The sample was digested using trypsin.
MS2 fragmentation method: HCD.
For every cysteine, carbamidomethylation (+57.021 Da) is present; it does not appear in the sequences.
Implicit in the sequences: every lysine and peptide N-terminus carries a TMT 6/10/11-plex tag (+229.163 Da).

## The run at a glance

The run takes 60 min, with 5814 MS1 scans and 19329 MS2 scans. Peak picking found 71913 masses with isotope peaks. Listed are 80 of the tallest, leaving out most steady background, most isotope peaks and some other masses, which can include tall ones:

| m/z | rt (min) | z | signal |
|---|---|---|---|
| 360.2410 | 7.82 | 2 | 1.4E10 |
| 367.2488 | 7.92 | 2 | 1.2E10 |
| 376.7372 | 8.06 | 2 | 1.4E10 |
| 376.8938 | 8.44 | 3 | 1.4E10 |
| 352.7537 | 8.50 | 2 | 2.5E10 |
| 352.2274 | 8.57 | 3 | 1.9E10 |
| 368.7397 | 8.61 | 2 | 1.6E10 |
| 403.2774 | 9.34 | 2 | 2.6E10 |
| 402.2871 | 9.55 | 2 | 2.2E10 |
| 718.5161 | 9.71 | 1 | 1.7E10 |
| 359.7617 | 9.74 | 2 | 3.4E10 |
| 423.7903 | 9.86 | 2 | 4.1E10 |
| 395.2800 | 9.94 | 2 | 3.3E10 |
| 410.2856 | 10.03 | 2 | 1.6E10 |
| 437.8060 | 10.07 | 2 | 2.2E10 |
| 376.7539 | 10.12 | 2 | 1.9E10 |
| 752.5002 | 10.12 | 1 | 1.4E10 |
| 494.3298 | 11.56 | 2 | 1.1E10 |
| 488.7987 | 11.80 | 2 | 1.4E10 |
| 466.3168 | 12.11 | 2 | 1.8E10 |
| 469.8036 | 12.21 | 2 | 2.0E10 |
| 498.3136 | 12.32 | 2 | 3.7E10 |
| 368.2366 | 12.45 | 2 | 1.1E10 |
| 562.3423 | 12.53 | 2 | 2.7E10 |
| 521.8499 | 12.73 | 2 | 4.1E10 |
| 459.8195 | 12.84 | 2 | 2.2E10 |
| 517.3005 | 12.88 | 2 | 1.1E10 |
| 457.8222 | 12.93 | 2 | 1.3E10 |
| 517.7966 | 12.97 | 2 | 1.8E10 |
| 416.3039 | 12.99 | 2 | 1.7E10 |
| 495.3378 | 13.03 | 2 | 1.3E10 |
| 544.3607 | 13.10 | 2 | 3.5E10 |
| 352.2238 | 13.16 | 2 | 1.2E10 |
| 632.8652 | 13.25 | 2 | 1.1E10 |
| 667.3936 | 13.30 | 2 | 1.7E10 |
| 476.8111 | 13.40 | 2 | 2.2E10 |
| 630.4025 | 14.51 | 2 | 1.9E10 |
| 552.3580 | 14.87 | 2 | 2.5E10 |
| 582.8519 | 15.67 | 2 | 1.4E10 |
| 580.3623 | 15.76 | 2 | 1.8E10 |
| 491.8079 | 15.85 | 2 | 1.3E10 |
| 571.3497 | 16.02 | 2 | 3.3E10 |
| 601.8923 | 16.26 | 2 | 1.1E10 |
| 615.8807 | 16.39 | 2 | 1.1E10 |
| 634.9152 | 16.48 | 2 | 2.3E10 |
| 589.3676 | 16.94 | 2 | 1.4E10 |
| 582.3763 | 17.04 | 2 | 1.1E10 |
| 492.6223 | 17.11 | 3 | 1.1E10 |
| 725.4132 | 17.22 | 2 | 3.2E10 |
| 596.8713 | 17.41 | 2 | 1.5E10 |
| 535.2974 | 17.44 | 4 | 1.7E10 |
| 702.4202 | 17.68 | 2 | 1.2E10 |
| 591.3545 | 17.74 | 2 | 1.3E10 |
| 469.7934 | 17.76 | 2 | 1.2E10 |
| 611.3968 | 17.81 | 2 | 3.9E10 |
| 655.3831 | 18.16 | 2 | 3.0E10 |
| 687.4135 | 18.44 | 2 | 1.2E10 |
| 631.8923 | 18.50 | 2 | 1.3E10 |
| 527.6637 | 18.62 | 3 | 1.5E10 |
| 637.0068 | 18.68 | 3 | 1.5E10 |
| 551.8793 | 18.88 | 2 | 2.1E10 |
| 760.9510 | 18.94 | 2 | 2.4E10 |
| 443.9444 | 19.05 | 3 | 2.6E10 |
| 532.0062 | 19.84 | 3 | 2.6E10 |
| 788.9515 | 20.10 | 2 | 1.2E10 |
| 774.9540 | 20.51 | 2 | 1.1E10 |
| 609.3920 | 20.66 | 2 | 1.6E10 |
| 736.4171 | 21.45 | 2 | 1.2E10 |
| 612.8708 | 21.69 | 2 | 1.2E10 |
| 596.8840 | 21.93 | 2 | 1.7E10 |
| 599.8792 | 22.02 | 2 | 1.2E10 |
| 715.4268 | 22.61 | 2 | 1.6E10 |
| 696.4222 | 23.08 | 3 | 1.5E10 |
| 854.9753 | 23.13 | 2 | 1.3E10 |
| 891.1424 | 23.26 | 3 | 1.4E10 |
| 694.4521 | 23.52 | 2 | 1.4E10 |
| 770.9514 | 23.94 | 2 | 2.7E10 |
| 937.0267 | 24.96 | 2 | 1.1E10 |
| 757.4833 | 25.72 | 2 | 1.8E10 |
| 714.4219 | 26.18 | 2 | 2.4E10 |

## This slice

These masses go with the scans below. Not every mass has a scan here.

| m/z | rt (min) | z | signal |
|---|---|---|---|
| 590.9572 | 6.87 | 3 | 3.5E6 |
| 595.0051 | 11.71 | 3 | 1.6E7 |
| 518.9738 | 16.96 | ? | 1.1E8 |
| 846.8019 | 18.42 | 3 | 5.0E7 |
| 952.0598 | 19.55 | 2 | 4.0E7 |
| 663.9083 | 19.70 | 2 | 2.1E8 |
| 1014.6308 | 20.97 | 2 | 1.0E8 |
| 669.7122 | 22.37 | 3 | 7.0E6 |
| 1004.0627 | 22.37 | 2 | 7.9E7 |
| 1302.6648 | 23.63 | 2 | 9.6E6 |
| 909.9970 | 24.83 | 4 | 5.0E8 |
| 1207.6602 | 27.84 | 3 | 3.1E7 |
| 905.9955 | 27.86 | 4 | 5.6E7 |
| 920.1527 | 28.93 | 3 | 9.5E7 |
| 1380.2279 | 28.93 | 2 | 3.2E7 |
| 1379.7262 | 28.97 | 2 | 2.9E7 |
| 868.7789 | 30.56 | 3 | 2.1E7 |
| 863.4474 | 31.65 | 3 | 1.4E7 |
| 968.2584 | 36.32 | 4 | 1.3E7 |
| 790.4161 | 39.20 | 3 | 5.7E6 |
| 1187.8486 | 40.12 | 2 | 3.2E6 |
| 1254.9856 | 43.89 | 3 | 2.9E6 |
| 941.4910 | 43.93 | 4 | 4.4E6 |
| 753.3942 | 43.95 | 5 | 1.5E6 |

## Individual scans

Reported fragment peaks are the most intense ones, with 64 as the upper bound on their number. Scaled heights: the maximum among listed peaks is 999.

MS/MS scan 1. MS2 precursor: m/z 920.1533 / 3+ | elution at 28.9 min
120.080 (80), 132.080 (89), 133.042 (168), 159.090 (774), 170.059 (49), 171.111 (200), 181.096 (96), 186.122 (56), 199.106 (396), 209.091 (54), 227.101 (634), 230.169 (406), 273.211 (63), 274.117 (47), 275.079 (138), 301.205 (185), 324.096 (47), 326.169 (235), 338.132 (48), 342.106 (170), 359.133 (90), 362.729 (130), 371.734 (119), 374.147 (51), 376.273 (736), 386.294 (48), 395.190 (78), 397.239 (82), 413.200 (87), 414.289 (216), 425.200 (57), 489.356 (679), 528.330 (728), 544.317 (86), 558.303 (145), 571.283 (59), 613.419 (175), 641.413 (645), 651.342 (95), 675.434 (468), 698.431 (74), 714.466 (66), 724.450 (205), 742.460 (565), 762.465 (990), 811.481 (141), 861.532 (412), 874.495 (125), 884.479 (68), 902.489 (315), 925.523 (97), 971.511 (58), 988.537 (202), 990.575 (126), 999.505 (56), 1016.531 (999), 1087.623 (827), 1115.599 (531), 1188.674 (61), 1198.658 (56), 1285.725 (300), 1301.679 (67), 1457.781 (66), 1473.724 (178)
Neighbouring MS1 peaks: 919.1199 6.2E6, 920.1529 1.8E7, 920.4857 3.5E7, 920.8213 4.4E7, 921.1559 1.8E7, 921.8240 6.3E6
Assignment: ALNLTCNVWGDPTPEVSWLK
Estimated probability: 99%
Assigned peaks:
b7: 1016.531
y4: 762.465
y7: 1087.623
Imm-W: 159.090
y1: 376.273
b3: 528.330
y2: 489.356
b4: 641.413
PE internal: 227.101
b5: 742.460
b8: 1115.599
y3: 675.434
y5: 861.532
intact tag: 230.169
PT internal: 199.106
b6: 902.489
y9: 1285.725
PEV internal: 326.169
b2: 414.289
b5-18: 724.450
a7: 988.537
PT-28 internal: 171.111
b1: 301.205
b11: 1473.724
a4: 613.419
Imm-C(cam): 133.042
CN internal: 275.079
y6: 990.575
a6: 874.495
PT-18 internal: 181.096
WGD internal: 359.133
PEVS internal: 413.200
y7^2+: 544.317
b6-18: 884.479
b9: 1301.679
y11: 1457.781
a5: 714.466
a1: 273.211
y8: 1188.674
PTPE internal: 425.200
b7-17: 999.505
PE-18 internal: 209.091
CNV internal: 374.147
a2: 386.294
SW internal: 274.117

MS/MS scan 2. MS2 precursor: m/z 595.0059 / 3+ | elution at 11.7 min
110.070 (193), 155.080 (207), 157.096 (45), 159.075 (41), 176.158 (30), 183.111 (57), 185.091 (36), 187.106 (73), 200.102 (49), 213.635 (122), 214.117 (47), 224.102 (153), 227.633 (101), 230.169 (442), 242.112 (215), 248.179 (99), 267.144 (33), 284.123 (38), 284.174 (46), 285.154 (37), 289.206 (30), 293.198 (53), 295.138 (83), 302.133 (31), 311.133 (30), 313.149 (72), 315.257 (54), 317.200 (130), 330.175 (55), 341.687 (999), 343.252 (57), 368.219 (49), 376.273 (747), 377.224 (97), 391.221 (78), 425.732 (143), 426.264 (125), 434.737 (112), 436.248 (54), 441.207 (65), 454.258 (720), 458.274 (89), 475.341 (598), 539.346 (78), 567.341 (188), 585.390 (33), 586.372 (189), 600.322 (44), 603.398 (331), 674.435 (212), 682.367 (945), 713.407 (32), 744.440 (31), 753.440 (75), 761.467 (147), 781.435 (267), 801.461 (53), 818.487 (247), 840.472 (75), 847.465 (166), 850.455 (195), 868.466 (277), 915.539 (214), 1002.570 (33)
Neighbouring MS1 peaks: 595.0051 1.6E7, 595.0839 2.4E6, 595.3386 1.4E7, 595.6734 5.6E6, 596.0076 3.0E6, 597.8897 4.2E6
Assignment: SHIDVSPGSAQVK
Estimated probability: 99%
Assigned peaks:
b4^2+: 341.687
b4: 682.367
y1: 376.273
b2: 454.258
y2: 475.341
intact tag: 230.169
y3: 603.398
b6: 868.466
b5: 781.435
y6: 818.487
SPG internal: 242.112
y7: 915.539
y4: 674.435
PG internal: 155.080
b6-18: 850.455
Imm-H: 110.070
y3-17: 586.372
b3: 567.341
SPG-18 internal: 224.102
y5: 761.467
b6-18^2+: 425.732
b1: 317.200
a2: 426.264
b6^2+: 434.737
b2^2+: 227.633
y7^2+: 458.274
a3: 539.346
b5^2+: 391.221
a5: 753.440
a6: 840.472
VS internal: 187.106
PGSA internal: 313.149
PGSAQ internal: 441.207
b2-18: 436.248
y6-17: 801.461
AQ internal: 200.102
b3^2+: 284.174
SP-28 internal: 157.096
y10-17^2+: 600.322
SA internal: 159.075
DVS-18 internal: 284.123
SP internal: 185.091
y3-18: 585.390
y8: 1002.570
DVS internal: 302.133
y5-17: 744.440
a1: 289.206

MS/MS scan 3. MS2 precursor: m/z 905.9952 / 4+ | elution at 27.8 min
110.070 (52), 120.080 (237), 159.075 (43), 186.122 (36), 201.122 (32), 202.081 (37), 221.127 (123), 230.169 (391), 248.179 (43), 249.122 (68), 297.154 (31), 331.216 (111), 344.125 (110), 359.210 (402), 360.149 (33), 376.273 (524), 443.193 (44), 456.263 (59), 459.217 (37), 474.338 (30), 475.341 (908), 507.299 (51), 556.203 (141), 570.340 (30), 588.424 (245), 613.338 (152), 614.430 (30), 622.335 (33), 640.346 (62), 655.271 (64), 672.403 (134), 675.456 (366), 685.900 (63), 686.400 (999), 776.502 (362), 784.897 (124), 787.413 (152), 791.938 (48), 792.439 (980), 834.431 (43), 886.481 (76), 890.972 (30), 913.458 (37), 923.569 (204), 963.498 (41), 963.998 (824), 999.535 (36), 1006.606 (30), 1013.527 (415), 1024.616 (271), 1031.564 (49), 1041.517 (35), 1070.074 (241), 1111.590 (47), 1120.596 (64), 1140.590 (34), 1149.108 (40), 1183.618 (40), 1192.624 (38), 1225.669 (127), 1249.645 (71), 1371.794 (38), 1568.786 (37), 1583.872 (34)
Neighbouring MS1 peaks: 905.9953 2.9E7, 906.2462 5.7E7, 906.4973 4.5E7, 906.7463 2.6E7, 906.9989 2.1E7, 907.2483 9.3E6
Assignment: EPPSFVQKPDPMDVLTGSNVTFTSIVK
Estimated probability: 99%
Assigned peaks:
b8^2+: 686.400
b10^2+: 792.439
y2: 475.341
b13^2+: 963.998
y1: 376.273
b14^2+: 1013.527
b1: 359.210
intact tag: 230.169
y4: 675.456
y5: 776.502
y7: 1024.616
y3: 588.424
b15^2+: 1070.074
Imm-F: 120.080
y6: 923.569
b5: 787.413
PDPMD internal: 556.203
TF-28 internal: 221.127
a1: 331.216
DPM internal: 344.125
b6: 886.481
b19^2+: 1249.645
TF internal: 249.122
PDPMDV internal: 655.271
b16^2+: 1120.596
b4: 640.346
b2: 456.263
b16-18^2+: 1111.590
PMDV internal: 443.193
TG internal: 159.075
b17^2+: 1149.108
b18-18^2+: 1183.618
b18^2+: 1192.624
b8: 1371.794
SN internal: 202.081
b10: 1583.872
b17-17^2+: 1140.590
TGSN internal: 360.149
b4-18: 622.335
VT internal: 201.122
KPD internal: 570.340
y7-18: 1006.606

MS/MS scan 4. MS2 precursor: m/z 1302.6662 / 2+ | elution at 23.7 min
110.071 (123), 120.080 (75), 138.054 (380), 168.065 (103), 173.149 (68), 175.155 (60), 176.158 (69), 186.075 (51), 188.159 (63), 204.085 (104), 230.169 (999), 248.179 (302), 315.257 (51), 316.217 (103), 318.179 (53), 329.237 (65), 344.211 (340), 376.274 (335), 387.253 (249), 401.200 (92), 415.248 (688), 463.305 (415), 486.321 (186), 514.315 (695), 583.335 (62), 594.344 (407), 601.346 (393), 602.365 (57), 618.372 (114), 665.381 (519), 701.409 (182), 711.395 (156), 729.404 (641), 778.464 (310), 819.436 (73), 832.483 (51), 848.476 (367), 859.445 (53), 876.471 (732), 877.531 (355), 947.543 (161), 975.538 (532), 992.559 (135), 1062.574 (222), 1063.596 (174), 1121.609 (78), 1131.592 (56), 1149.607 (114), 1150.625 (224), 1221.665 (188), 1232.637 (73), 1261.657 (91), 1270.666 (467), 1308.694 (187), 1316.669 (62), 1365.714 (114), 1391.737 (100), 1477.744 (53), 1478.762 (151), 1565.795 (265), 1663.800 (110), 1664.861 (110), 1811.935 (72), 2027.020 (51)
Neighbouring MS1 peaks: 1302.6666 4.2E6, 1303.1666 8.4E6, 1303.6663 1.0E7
Assignment: NAVSQFVSSM[Oxidation]SASADVLAMSK
Estimated probability: 99%
Assigned peaks:
intact tag: 230.169
b6: 876.471
b3: 514.315
b2: 415.248
b5: 729.404
b7: 975.538
y4: 665.381
parent-64^2+: 1270.666
y2: 463.305
y3: 594.344
b4: 601.346
a6: 848.476
y6: 877.531
b1: 344.211
y1: 376.274
y5: 778.464
y14-64: 1565.795
a2: 387.253
y9: 1150.625
b8: 1062.574
y10: 1221.665
y11: 1308.694
a3: 486.321
a5: 701.409
y8: 1063.596
a7: 947.543
b5-18: 711.395
y13-64: 1478.762
y7: 992.559
b9: 1149.607
b15-64: 1663.800
y15-64: 1664.861
a1: 316.217
y12-64: 1391.737
a9: 1121.609
Imm-F: 120.080
b10-64: 1232.637
y16-64: 1811.935
b4-18: 583.335
b9-18: 1131.592
b6-17: 859.445
b13-64: 1477.744
y18-64: 2027.020

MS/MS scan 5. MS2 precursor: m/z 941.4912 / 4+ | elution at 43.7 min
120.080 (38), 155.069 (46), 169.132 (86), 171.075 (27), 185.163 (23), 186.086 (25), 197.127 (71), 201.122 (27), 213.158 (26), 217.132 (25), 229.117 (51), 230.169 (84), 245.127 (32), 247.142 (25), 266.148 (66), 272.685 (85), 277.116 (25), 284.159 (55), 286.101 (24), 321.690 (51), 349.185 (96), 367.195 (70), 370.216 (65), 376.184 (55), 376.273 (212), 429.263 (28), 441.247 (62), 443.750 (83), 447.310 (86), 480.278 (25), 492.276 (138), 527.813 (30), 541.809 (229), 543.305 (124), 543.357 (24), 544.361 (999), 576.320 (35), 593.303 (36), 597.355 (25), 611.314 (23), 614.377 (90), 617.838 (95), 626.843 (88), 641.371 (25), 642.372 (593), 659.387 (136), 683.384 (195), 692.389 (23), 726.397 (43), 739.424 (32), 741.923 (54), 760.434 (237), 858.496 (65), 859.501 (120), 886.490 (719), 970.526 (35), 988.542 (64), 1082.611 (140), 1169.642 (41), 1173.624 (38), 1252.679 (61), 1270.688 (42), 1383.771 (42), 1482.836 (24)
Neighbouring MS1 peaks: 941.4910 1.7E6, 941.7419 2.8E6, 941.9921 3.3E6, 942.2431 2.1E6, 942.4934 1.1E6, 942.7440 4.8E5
Assignment: AQNVPFPVSTLVEFVIAATDCTGQEVTDPAK
Estimated probability: 99%
Assigned peaks:
y3: 544.361
b6: 886.490
b4: 642.372
y5: 760.434
y1: 376.273
b8: 1082.611
y4: 659.387
b3: 543.305
y6: 859.501
a4: 614.377
y2: 447.310
VP-28 internal: 169.132
y3^2+: 272.685
intact tag: 230.169
VP internal: 197.127
PVS-18 internal: 266.148
a6: 858.496
y7: 988.542
VPFP internal: 441.247
b10-18: 1252.679
PVS internal: 284.159
VEF internal: 376.184
VE internal: 229.117
b10: 1270.688
b11: 1383.771
b9: 1169.642
Imm-F: 120.080
y9: 1173.624
y7-18: 970.526
PF internal: 245.127
b5: 739.424
b2: 429.263
VT internal: 201.122
LV internal: 213.158
EF internal: 277.116
PF-28 internal: 217.132
FV internal: 247.142
PVSTLV internal: 597.355
GQ internal: 186.086
y4-18: 641.371
b12: 1482.836
LV-28 internal: 185.163

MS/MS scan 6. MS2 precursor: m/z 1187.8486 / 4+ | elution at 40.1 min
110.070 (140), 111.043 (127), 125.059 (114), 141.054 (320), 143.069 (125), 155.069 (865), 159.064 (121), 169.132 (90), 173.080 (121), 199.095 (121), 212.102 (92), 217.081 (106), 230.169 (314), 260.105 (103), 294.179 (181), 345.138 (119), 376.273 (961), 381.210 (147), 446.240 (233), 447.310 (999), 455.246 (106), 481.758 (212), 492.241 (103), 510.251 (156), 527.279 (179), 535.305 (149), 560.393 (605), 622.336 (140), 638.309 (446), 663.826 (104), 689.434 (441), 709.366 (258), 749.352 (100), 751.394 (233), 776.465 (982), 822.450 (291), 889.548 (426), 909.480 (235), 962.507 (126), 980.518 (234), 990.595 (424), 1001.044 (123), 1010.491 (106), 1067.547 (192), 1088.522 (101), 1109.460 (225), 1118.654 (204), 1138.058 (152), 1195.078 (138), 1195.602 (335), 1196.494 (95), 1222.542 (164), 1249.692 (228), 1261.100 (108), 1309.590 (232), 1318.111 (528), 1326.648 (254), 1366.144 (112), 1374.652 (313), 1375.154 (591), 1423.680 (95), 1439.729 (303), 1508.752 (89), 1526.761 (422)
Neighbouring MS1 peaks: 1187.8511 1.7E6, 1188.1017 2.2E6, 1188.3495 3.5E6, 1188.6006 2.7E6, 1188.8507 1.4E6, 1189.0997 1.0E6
Assignment: SAFSSLSASQMLSPAQESHVNMDLPPVSEQIMQTLSELAK via the M+1 peak
Estimated probability: 98%
Assigned peaks:
y2: 447.310
y5: 776.465
y1: 376.273
y3: 560.393
b24^2+ iso1: 1375.154
b23^2+: 1318.111
PPVSEQ internal: 638.309
y4: 689.434
y6: 889.548
y7: 990.595
b13: 1526.761
b10: 1195.602
intact tag: 230.169
b24^2+: 1374.652
b12: 1439.729
b6: 822.450
b5: 709.366
b11: 1326.648
b7: 909.480
b8: 980.518
b23-17^2+: 1309.590
y9: 1249.692
y8: 1118.654
b9: 1067.547
PPV internal: 294.179
PPVSE internal: 510.251
b20^2+: 1138.058
b3: 535.305
PPVS internal: 381.210
b4: 622.336
Imm-H: 110.070
b21^2+: 1195.078
b8-18: 962.507
QES internal: 345.138
b24-17^2+: 1366.144
ES internal: 217.081
QM internal: 260.105
b19^2+: 1088.522
b13-18: 1508.752

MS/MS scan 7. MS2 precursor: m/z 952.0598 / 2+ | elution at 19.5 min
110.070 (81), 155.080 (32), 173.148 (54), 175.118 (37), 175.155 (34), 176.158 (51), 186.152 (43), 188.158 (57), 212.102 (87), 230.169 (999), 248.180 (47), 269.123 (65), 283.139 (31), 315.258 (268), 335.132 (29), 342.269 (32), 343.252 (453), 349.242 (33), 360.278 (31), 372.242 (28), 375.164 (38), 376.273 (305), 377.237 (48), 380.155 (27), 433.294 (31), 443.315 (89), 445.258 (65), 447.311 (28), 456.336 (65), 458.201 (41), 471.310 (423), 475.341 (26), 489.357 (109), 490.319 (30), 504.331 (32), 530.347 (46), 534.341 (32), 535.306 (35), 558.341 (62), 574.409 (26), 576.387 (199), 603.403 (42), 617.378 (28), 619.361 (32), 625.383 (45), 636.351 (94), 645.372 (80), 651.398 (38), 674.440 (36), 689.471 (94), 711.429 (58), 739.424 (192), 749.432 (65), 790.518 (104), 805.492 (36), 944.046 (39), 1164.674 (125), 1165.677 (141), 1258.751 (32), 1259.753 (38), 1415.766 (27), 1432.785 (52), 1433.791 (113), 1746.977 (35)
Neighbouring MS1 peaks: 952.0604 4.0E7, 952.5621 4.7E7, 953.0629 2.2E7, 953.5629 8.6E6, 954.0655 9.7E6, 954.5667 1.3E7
Assignment: TNLSPGVTVSALSAK
Estimated probability: 90%
Assigned peaks:
intact tag: 230.169
y1: 376.273
b4: 645.372
b2: 445.258
b3: 558.341
a3: 530.347
y11 iso1: 1259.753
y6: 805.492
y11: 1258.751
y3: 534.341
y2: 447.311
a4: 617.378

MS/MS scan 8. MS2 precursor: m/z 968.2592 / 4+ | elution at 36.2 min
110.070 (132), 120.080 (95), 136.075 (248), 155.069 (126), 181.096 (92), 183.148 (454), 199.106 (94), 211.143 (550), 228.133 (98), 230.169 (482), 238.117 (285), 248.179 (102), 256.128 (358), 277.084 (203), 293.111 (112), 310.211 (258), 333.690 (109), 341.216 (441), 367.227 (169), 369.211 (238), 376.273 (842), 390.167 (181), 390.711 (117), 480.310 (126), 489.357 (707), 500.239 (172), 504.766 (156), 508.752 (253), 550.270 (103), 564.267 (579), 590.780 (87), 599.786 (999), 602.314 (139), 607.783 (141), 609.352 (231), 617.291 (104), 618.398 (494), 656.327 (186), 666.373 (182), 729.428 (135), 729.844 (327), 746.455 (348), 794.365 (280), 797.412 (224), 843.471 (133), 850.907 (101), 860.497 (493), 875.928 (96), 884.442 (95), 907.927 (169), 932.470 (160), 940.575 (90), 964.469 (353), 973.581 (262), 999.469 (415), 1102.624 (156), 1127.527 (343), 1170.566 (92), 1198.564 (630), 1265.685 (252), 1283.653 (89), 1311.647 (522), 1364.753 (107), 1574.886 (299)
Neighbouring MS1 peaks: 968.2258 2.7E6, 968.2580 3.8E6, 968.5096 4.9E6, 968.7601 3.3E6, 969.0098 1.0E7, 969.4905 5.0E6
Assignment: HLEGMSDQAIM[Oxidation]ELNLPTGIPIVYELNQELK
Estimated probability: 99%
Assigned peaks:
b9^2+: 599.786
y1: 376.273
y2: 489.357
b9: 1198.564
b8^2+: 564.267
LP internal: 211.143
b10: 1311.647
y3: 618.398
y5: 860.497
intact tag: 230.169
LP-28 internal: 183.148
LNL internal: 341.216
b7: 999.469
PTG internal: 256.128
b15^2+: 964.469
y4: 746.455
b8: 1127.527
b11^2+: 729.844
y11: 1574.886
PTG-18 internal: 238.117
b12^2+: 794.365
y6: 973.581
PIV internal: 310.211
y8: 1265.685
Imm-Y: 136.075
LPTG internal: 369.211
b3: 609.352
b5: 797.412
M[Oxidation]E internal: 277.084
b10^2+: 656.327
b4: 666.373
IM[Oxidation]E internal: 390.167
b7^2+: 500.239
b1: 367.227
b14^2+: 907.927
y7: 1102.624
PIVYE internal: 602.314
y4-17: 729.428
y5-17: 843.471
Imm-H: 110.070
b2: 480.310
YE internal: 293.111
b4^2+: 333.690
y9: 1364.753
b13^2+: 850.907
LN internal: 228.133
b6: 884.442
PT internal: 199.106
PT-18 internal: 181.096
a9: 1170.566
a10: 1283.653
b9-18^2+: 590.780

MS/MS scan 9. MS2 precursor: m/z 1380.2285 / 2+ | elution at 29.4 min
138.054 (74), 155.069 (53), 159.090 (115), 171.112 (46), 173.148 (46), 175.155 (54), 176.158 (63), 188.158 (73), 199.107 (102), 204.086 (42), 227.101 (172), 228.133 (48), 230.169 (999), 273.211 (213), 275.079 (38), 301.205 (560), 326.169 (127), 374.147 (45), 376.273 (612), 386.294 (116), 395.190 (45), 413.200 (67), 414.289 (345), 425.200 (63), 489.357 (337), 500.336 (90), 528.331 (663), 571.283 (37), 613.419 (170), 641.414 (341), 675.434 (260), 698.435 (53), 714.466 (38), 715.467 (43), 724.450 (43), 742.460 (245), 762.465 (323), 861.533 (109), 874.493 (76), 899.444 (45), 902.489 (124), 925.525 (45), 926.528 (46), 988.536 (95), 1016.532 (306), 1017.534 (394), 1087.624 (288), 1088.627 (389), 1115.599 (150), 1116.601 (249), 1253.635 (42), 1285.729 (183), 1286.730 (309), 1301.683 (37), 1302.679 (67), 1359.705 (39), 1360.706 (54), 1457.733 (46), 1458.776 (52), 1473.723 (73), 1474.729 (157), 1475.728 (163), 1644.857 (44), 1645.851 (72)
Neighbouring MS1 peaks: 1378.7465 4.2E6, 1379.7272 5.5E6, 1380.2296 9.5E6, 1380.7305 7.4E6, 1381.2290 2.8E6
Assignment: ALNLTCNVWGDPTPEVSWLK via the M+1 peak
Estimated probability: 99%
Assigned peaks:
intact tag: 230.169
b3: 528.331
y1: 376.273
b1: 301.205
b7 iso1: 1017.534
y7 iso1: 1088.627
b2: 414.289
b4: 641.414
y2: 489.357
y4: 762.465
y9 iso1: 1286.730
b7: 1016.532
y7: 1087.624
y3: 675.434
b8 iso1: 1116.601
b5: 742.460
a1: 273.211
y9: 1285.729
PE internal: 227.101
a4: 613.419
b11 iso2: 1475.728
b11 iso1: 1474.729
b8: 1115.599
PEV internal: 326.169
b6: 902.489
a2: 386.294
Imm-W: 159.090
y5: 861.533
PT internal: 199.107
a7: 988.536
a3: 500.336
a6: 874.493
b11: 1473.723
PEVS internal: 413.200
b9 iso1: 1302.679
PTPE internal: 425.200
LN internal: 228.133
PT-28 internal: 171.112
CNV internal: 374.147
a5 iso1: 715.467
b5-18: 724.450
a5: 714.466
CN internal: 275.079
b9: 1301.683

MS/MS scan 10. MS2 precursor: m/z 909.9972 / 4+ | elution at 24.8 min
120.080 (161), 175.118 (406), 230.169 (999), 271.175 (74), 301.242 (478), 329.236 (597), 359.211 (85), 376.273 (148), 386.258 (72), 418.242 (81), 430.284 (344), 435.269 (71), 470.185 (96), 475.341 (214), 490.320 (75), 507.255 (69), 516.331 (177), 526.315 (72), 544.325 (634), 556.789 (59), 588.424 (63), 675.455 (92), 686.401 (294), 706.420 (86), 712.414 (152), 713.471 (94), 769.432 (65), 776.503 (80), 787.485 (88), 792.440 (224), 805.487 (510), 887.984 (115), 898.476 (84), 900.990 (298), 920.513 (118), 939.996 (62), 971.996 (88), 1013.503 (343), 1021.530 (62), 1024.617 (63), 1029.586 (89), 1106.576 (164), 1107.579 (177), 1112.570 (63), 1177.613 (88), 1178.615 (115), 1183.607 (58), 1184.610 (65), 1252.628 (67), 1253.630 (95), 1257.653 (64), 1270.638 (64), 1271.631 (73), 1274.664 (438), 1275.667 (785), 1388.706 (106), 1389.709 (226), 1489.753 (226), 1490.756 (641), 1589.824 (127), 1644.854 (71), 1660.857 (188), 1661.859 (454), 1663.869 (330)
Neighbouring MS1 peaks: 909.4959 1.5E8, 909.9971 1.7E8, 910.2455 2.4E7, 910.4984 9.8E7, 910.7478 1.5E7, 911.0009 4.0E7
Compared with scan 3, the neutral mass is about 16.01 Da heavier. The peaks in common include scan 3's b8^2+, b10^2+, y1, y2, y3, y4, y5 and y7. Moved by the same mass, divided by the ion's charge: that scan's b13^2+ to 971.996, b14^2+ to 1021.530, b19^2+ to 1257.653.
Assignment: EPPSFVQKPDPM[Oxidation]DVLTGSNVTFTSIVK
Estimated probability: 90%
Assigned peaks:
intact tag: 230.169
b8^2+: 686.401
b10^2+: 792.440
y2: 475.341
Imm-F: 120.080
y1: 376.273
y4: 675.455
b13^2+: 971.996
b1: 359.211
y5: 776.503
b19^2+: 1257.653
y3: 588.424
y7: 1024.617
b14^2+: 1021.530

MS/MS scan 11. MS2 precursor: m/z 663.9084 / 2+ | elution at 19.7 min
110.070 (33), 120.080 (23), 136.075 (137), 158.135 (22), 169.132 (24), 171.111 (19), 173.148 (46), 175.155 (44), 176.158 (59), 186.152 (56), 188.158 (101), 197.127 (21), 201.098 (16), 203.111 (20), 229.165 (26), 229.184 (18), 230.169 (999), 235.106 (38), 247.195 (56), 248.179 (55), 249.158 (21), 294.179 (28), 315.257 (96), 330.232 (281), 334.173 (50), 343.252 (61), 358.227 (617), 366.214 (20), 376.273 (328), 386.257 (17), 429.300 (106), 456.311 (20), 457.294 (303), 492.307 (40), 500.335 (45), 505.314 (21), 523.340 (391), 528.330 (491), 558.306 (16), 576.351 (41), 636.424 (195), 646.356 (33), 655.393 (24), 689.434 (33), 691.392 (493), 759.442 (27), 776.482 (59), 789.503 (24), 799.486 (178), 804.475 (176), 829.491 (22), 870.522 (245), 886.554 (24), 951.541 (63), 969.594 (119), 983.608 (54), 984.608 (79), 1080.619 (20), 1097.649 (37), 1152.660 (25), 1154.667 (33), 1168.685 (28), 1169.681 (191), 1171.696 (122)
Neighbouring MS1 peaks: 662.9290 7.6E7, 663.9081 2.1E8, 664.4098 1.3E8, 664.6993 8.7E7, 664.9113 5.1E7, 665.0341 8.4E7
Assignment: QVAYIFK
Estimated probability: 99%
Assigned peaks:
intact tag: 230.169
b1: 358.227
b4: 691.392
b3: 528.330
y2: 523.340
y1: 376.273
b2: 457.294
a1: 330.232
y5: 870.522
y3: 636.424
y4: 799.486
b5: 804.475
Imm-Y: 136.075
y6: 969.594
a2: 429.300
b6: 951.541
a5: 776.482
VAY internal: 334.173
a3: 500.335
AY internal: 235.106
parent-17^2+: 655.393
Imm-F: 120.080
VA internal: 171.111

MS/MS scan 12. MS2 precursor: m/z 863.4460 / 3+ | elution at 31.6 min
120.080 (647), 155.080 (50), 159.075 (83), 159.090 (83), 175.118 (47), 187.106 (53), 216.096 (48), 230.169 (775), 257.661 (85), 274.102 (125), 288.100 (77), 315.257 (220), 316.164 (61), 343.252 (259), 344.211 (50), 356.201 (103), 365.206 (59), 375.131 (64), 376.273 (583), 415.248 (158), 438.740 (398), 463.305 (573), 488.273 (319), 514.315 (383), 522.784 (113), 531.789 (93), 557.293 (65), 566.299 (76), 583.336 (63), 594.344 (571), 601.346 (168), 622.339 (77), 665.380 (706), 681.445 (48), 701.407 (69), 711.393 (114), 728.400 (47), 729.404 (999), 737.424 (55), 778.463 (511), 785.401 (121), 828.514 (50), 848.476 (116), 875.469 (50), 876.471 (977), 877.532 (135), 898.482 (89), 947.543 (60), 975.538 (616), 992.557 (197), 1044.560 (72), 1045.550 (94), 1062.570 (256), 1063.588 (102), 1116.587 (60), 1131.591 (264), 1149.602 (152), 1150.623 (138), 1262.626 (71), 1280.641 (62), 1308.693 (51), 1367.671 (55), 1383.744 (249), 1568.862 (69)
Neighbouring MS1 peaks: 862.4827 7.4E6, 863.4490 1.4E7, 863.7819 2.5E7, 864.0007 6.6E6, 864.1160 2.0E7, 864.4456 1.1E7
Relative to scan 4, the neutral mass is about 16.00 Da lighter. Recurring here: scan 4's y3, y4, y5, y6, y7, y8, y9 and y11.
Assignment: NAVSQFVSSMSASADVLAMSK
Estimated probability: 99%
Assigned peaks:
b5: 729.404
b6: 876.471
intact tag: 230.169
y4: 665.380
Imm-F: 120.080
b7: 975.538
y1: 376.273
y2: 463.305
y3: 594.344
y5: 778.463
b3: 514.315
y7-17^2+: 488.273
b9-18: 1131.591
b8: 1062.570
y7: 992.557
b4: 601.346
b2: 415.248
b9: 1149.602
y9: 1150.623
y6: 877.532
SAD internal: 274.102
a6: 848.476
b5-18: 711.393
y8: 1063.588
b8-17: 1045.550
SA internal: 159.075
b8-18: 1044.560
b10-18: 1262.626
a5: 701.407
b4-18: 583.336
b10: 1280.641
a7: 947.543
b11: 1367.671
VS internal: 187.106
y11: 1308.693
b1: 344.211
SQ internal: 216.096
Apparently also in the isolation window: LPGLAFLYMDK (2+, m/z 863.50): y3 622.339, b5 681.445, y4 785.401, b6 828.514, y5 898.482, y7 1116.587, y10 1383.744

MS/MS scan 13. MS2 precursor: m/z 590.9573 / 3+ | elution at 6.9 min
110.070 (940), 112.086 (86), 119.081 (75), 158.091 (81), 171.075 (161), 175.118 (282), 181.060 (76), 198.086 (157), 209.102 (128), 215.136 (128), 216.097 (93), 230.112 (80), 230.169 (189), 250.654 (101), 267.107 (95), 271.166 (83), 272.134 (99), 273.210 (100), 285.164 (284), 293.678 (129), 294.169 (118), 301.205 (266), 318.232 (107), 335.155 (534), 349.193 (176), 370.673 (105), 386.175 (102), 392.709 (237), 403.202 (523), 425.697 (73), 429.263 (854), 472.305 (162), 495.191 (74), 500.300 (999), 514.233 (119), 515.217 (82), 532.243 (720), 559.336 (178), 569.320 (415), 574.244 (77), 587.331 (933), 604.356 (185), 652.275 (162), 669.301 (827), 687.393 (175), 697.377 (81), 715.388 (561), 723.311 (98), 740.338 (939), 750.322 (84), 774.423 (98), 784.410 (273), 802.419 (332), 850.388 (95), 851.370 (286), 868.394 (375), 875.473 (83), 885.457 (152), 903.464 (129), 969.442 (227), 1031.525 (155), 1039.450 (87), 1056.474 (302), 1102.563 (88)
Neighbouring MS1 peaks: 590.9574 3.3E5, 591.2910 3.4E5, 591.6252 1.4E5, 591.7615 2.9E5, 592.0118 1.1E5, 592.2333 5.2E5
Assignment: AQASQSTQAHENNR
Estimated probability: 99%
Assigned peaks:
b3: 500.300
Imm-H: 110.070
y6: 740.338
b4: 587.331
b2: 429.263
y5: 669.301
y4: 532.243
b5: 715.388
y5^2+: 335.155
y3: 403.202
b4-18: 569.320
y7: 868.394
b6: 802.419
y9: 1056.474
y7-17: 851.370
y1: 175.118
b6-18: 784.410
b1: 301.205
y8: 969.442
intact tag: 230.169
a4: 559.336
a5: 687.393
y5-17: 652.275
a3: 472.305
SQ-18 internal: 198.086
b8: 1031.525
b7-18: 885.457
b7: 903.464
AH internal: 209.102
y4-18: 514.233
y6^2+: 370.673
y3-17: 386.175
a1: 273.210
y2-17: 272.134
a6: 774.423
y6-17: 723.311
HE internal: 267.107
y7-18: 850.388
SQ internal: 216.097
b9: 1102.563
y9-17: 1039.450
Imm-R-17: 112.086
a7: 875.473
y4-17: 515.217
b5-18: 697.377
y1-17: 158.091
TQ internal: 230.112
HENN internal: 495.191
y7-18^2+: 425.697

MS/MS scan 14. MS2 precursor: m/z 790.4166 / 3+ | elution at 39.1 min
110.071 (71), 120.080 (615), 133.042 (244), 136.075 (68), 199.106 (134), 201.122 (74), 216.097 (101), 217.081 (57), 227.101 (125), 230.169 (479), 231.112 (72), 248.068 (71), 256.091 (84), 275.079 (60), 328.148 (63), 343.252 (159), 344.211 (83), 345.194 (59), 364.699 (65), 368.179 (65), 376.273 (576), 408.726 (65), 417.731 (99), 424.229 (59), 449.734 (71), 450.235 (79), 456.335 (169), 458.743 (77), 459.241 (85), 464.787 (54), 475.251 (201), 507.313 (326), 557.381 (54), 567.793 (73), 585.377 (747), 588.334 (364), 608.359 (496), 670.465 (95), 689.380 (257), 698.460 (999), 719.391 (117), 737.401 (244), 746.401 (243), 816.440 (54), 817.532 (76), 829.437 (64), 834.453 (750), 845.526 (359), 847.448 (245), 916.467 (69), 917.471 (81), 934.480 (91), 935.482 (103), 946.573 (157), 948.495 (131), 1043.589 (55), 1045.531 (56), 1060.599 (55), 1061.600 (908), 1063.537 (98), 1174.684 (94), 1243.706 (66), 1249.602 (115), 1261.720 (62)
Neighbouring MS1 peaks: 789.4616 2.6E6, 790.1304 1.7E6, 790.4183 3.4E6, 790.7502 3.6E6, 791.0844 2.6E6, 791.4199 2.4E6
Assignment: LLELFTDLSCNPETMK
Estimated probability: 99%
Assigned peaks:
b4: 698.460
b7: 1061.600
y5: 834.453
b3: 585.377
Imm-F: 120.080
y1: 376.273
y3: 608.359
intact tag: 230.169
b5: 845.526
y2: 507.313
y4: 737.401
Imm-C(cam): 133.042
b2: 456.335
b1: 343.252
b6: 946.573
PE-28 internal: 199.106
y6: 948.495
PE internal: 227.101
y4-18: 719.391
y5^2+: 417.731
a4: 670.465
b8: 1174.684
a5: 817.532
LS internal: 201.122
SC internal: 248.068
b9-18: 1243.706
y5-18^2+: 408.726
PET internal: 328.148
b9: 1261.720
CN internal: 275.079
TD internal: 217.081
b7-18: 1043.589
a3: 557.381
y5-18: 816.440

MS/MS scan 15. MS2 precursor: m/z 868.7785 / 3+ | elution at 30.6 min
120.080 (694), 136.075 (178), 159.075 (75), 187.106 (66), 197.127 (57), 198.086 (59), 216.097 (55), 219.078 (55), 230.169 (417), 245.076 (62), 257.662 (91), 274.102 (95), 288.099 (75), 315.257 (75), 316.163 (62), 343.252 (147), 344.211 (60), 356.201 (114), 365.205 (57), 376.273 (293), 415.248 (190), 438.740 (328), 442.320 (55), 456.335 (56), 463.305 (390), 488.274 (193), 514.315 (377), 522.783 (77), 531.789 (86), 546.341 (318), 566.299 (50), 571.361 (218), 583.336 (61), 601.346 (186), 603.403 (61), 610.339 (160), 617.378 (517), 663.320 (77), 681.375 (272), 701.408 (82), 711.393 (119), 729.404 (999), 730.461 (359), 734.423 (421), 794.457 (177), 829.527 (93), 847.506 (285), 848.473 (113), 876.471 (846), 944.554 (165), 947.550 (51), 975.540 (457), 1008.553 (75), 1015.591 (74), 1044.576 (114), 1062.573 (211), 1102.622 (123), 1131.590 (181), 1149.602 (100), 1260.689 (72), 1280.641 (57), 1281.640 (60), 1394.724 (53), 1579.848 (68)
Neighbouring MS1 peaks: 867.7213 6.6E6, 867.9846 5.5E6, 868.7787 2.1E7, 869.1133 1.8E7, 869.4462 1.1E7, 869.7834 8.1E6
The same neutral mass as scan 4, at another charge, but 7 min later. A modification may sit on another residue here, which would move the fragments between the two sites. Recurring here: that scan's b4, b5, b6, b7, b8, b9, y1 and y2.
Assignment: NAVSQFVSSMSASADVLAM[Oxidation]SK
Estimated probability: 99%
Assigned peaks:
b5: 729.404
b6: 876.471
Imm-F: 120.080
y4-64: 617.378
b7: 975.540
intact tag: 230.169
y2: 463.305
b3: 514.315
y5-64: 730.461
y3-64: 546.341
y1: 376.273
y4: 681.375
b8: 1062.573
b2: 415.248
b4: 601.346
b9-18: 1131.590
y5: 794.457
y7-64: 944.554
y3: 610.339
y9-64: 1102.622
b5-18: 711.393
a6: 848.473
b9: 1149.602
SAD internal: 274.102
y6-64: 829.527
y8-17^2+: 531.789
a5: 701.408
y7: 1008.553
SA internal: 159.075
y8-64: 1015.591
y11-64: 1260.689
VS internal: 187.106
b4-18: 583.336
b1: 344.211
b10 iso1: 1281.640
SQ-18 internal: 198.086
b10: 1280.641
SM internal: 219.078
SQ internal: 216.097
a7: 947.550

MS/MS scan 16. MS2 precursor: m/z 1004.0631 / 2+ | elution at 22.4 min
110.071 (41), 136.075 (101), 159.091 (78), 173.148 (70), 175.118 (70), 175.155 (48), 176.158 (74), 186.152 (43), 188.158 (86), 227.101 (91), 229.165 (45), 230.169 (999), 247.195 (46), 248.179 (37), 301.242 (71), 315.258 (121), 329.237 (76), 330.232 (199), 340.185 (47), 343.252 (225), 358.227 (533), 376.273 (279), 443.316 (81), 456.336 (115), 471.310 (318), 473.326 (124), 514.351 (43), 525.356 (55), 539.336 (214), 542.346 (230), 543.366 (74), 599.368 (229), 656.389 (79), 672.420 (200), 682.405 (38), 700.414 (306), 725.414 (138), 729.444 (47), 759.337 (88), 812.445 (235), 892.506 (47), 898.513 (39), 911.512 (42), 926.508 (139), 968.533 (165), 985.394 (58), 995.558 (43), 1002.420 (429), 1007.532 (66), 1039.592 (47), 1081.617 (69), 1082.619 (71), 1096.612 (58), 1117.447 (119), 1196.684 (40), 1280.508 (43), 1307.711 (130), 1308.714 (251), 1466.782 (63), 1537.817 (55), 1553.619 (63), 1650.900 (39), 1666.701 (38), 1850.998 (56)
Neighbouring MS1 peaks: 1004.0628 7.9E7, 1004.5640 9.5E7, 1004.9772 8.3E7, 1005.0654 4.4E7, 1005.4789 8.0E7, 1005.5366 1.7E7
Assignment: QLAGTPEIGVSWYK
Estimated probability: 99%
Assigned peaks:
intact tag: 230.169
b1: 358.227
b2: 471.310
b5: 700.414
y1: 376.273
y4: 812.445
b3: 542.346
b4: 599.368
y2: 539.336
a5: 672.420
a1: 330.232
y6: 968.533
b7: 926.508
y3: 725.414
y9: 1307.711
Imm-Y: 136.075
PE internal: 227.101
a2: 443.316
Imm-W: 159.091
y7 iso1: 1082.619
y7: 1081.617
b9: 1096.612
b8: 1039.592
PEI internal: 340.185
parent-17^2+: 995.558
a3: 514.351
y5: 911.512
a7: 898.513
b5-18: 682.405

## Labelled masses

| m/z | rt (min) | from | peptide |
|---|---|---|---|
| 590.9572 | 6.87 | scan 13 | AQASQSTQAHENNR |
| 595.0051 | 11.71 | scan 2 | SHIDVSPGSAQVK |
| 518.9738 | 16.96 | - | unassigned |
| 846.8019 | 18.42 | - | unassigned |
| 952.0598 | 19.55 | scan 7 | TNLSPGVTVSALSAK |
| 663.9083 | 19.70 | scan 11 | QVAYIFK |
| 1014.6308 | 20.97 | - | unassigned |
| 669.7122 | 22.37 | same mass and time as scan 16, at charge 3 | QLAGTPEIGVSWYK |
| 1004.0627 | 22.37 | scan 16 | QLAGTPEIGVSWYK |
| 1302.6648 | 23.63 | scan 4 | NAVSQFVSSM[Oxidation]SASADVLAMSK |
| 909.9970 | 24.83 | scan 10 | EPPSFVQKPDPM[Oxidation]DVLTGSNVTFTSIVK |
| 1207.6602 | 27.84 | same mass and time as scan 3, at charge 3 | EPPSFVQKPDPMDVLTGSNVTFTSIVK |
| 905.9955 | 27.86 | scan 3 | EPPSFVQKPDPMDVLTGSNVTFTSIVK |
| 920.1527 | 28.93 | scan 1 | ALNLTCNVWGDPTPEVSWLK |
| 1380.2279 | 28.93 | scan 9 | ALNLTCNVWGDPTPEVSWLK via the M+1 peak |
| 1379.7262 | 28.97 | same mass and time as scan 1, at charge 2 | ALNLTCNVWGDPTPEVSWLK |
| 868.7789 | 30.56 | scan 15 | NAVSQFVSSMSASADVLAM[Oxidation]SK |
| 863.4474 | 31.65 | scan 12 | NAVSQFVSSMSASADVLAMSK |
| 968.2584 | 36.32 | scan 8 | HLEGMSDQAIM[Oxidation]ELNLPTGIPIVYELNQELK |
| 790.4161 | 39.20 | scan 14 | LLELFTDLSCNPETMK |
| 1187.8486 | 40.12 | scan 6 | SAFSSLSASQMLSPAQESHVNMDLPPVSEQIMQTLSELAK via the M+1 peak |
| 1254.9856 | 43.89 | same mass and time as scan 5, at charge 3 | AQNVPFPVSTLVEFVIAATDCTGQEVTDPAK |
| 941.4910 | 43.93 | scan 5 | AQNVPFPVSTLVEFVIAATDCTGQEVTDPAK |
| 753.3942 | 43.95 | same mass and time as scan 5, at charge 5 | AQNVPFPVSTLVEFVIAATDCTGQEVTDPAK |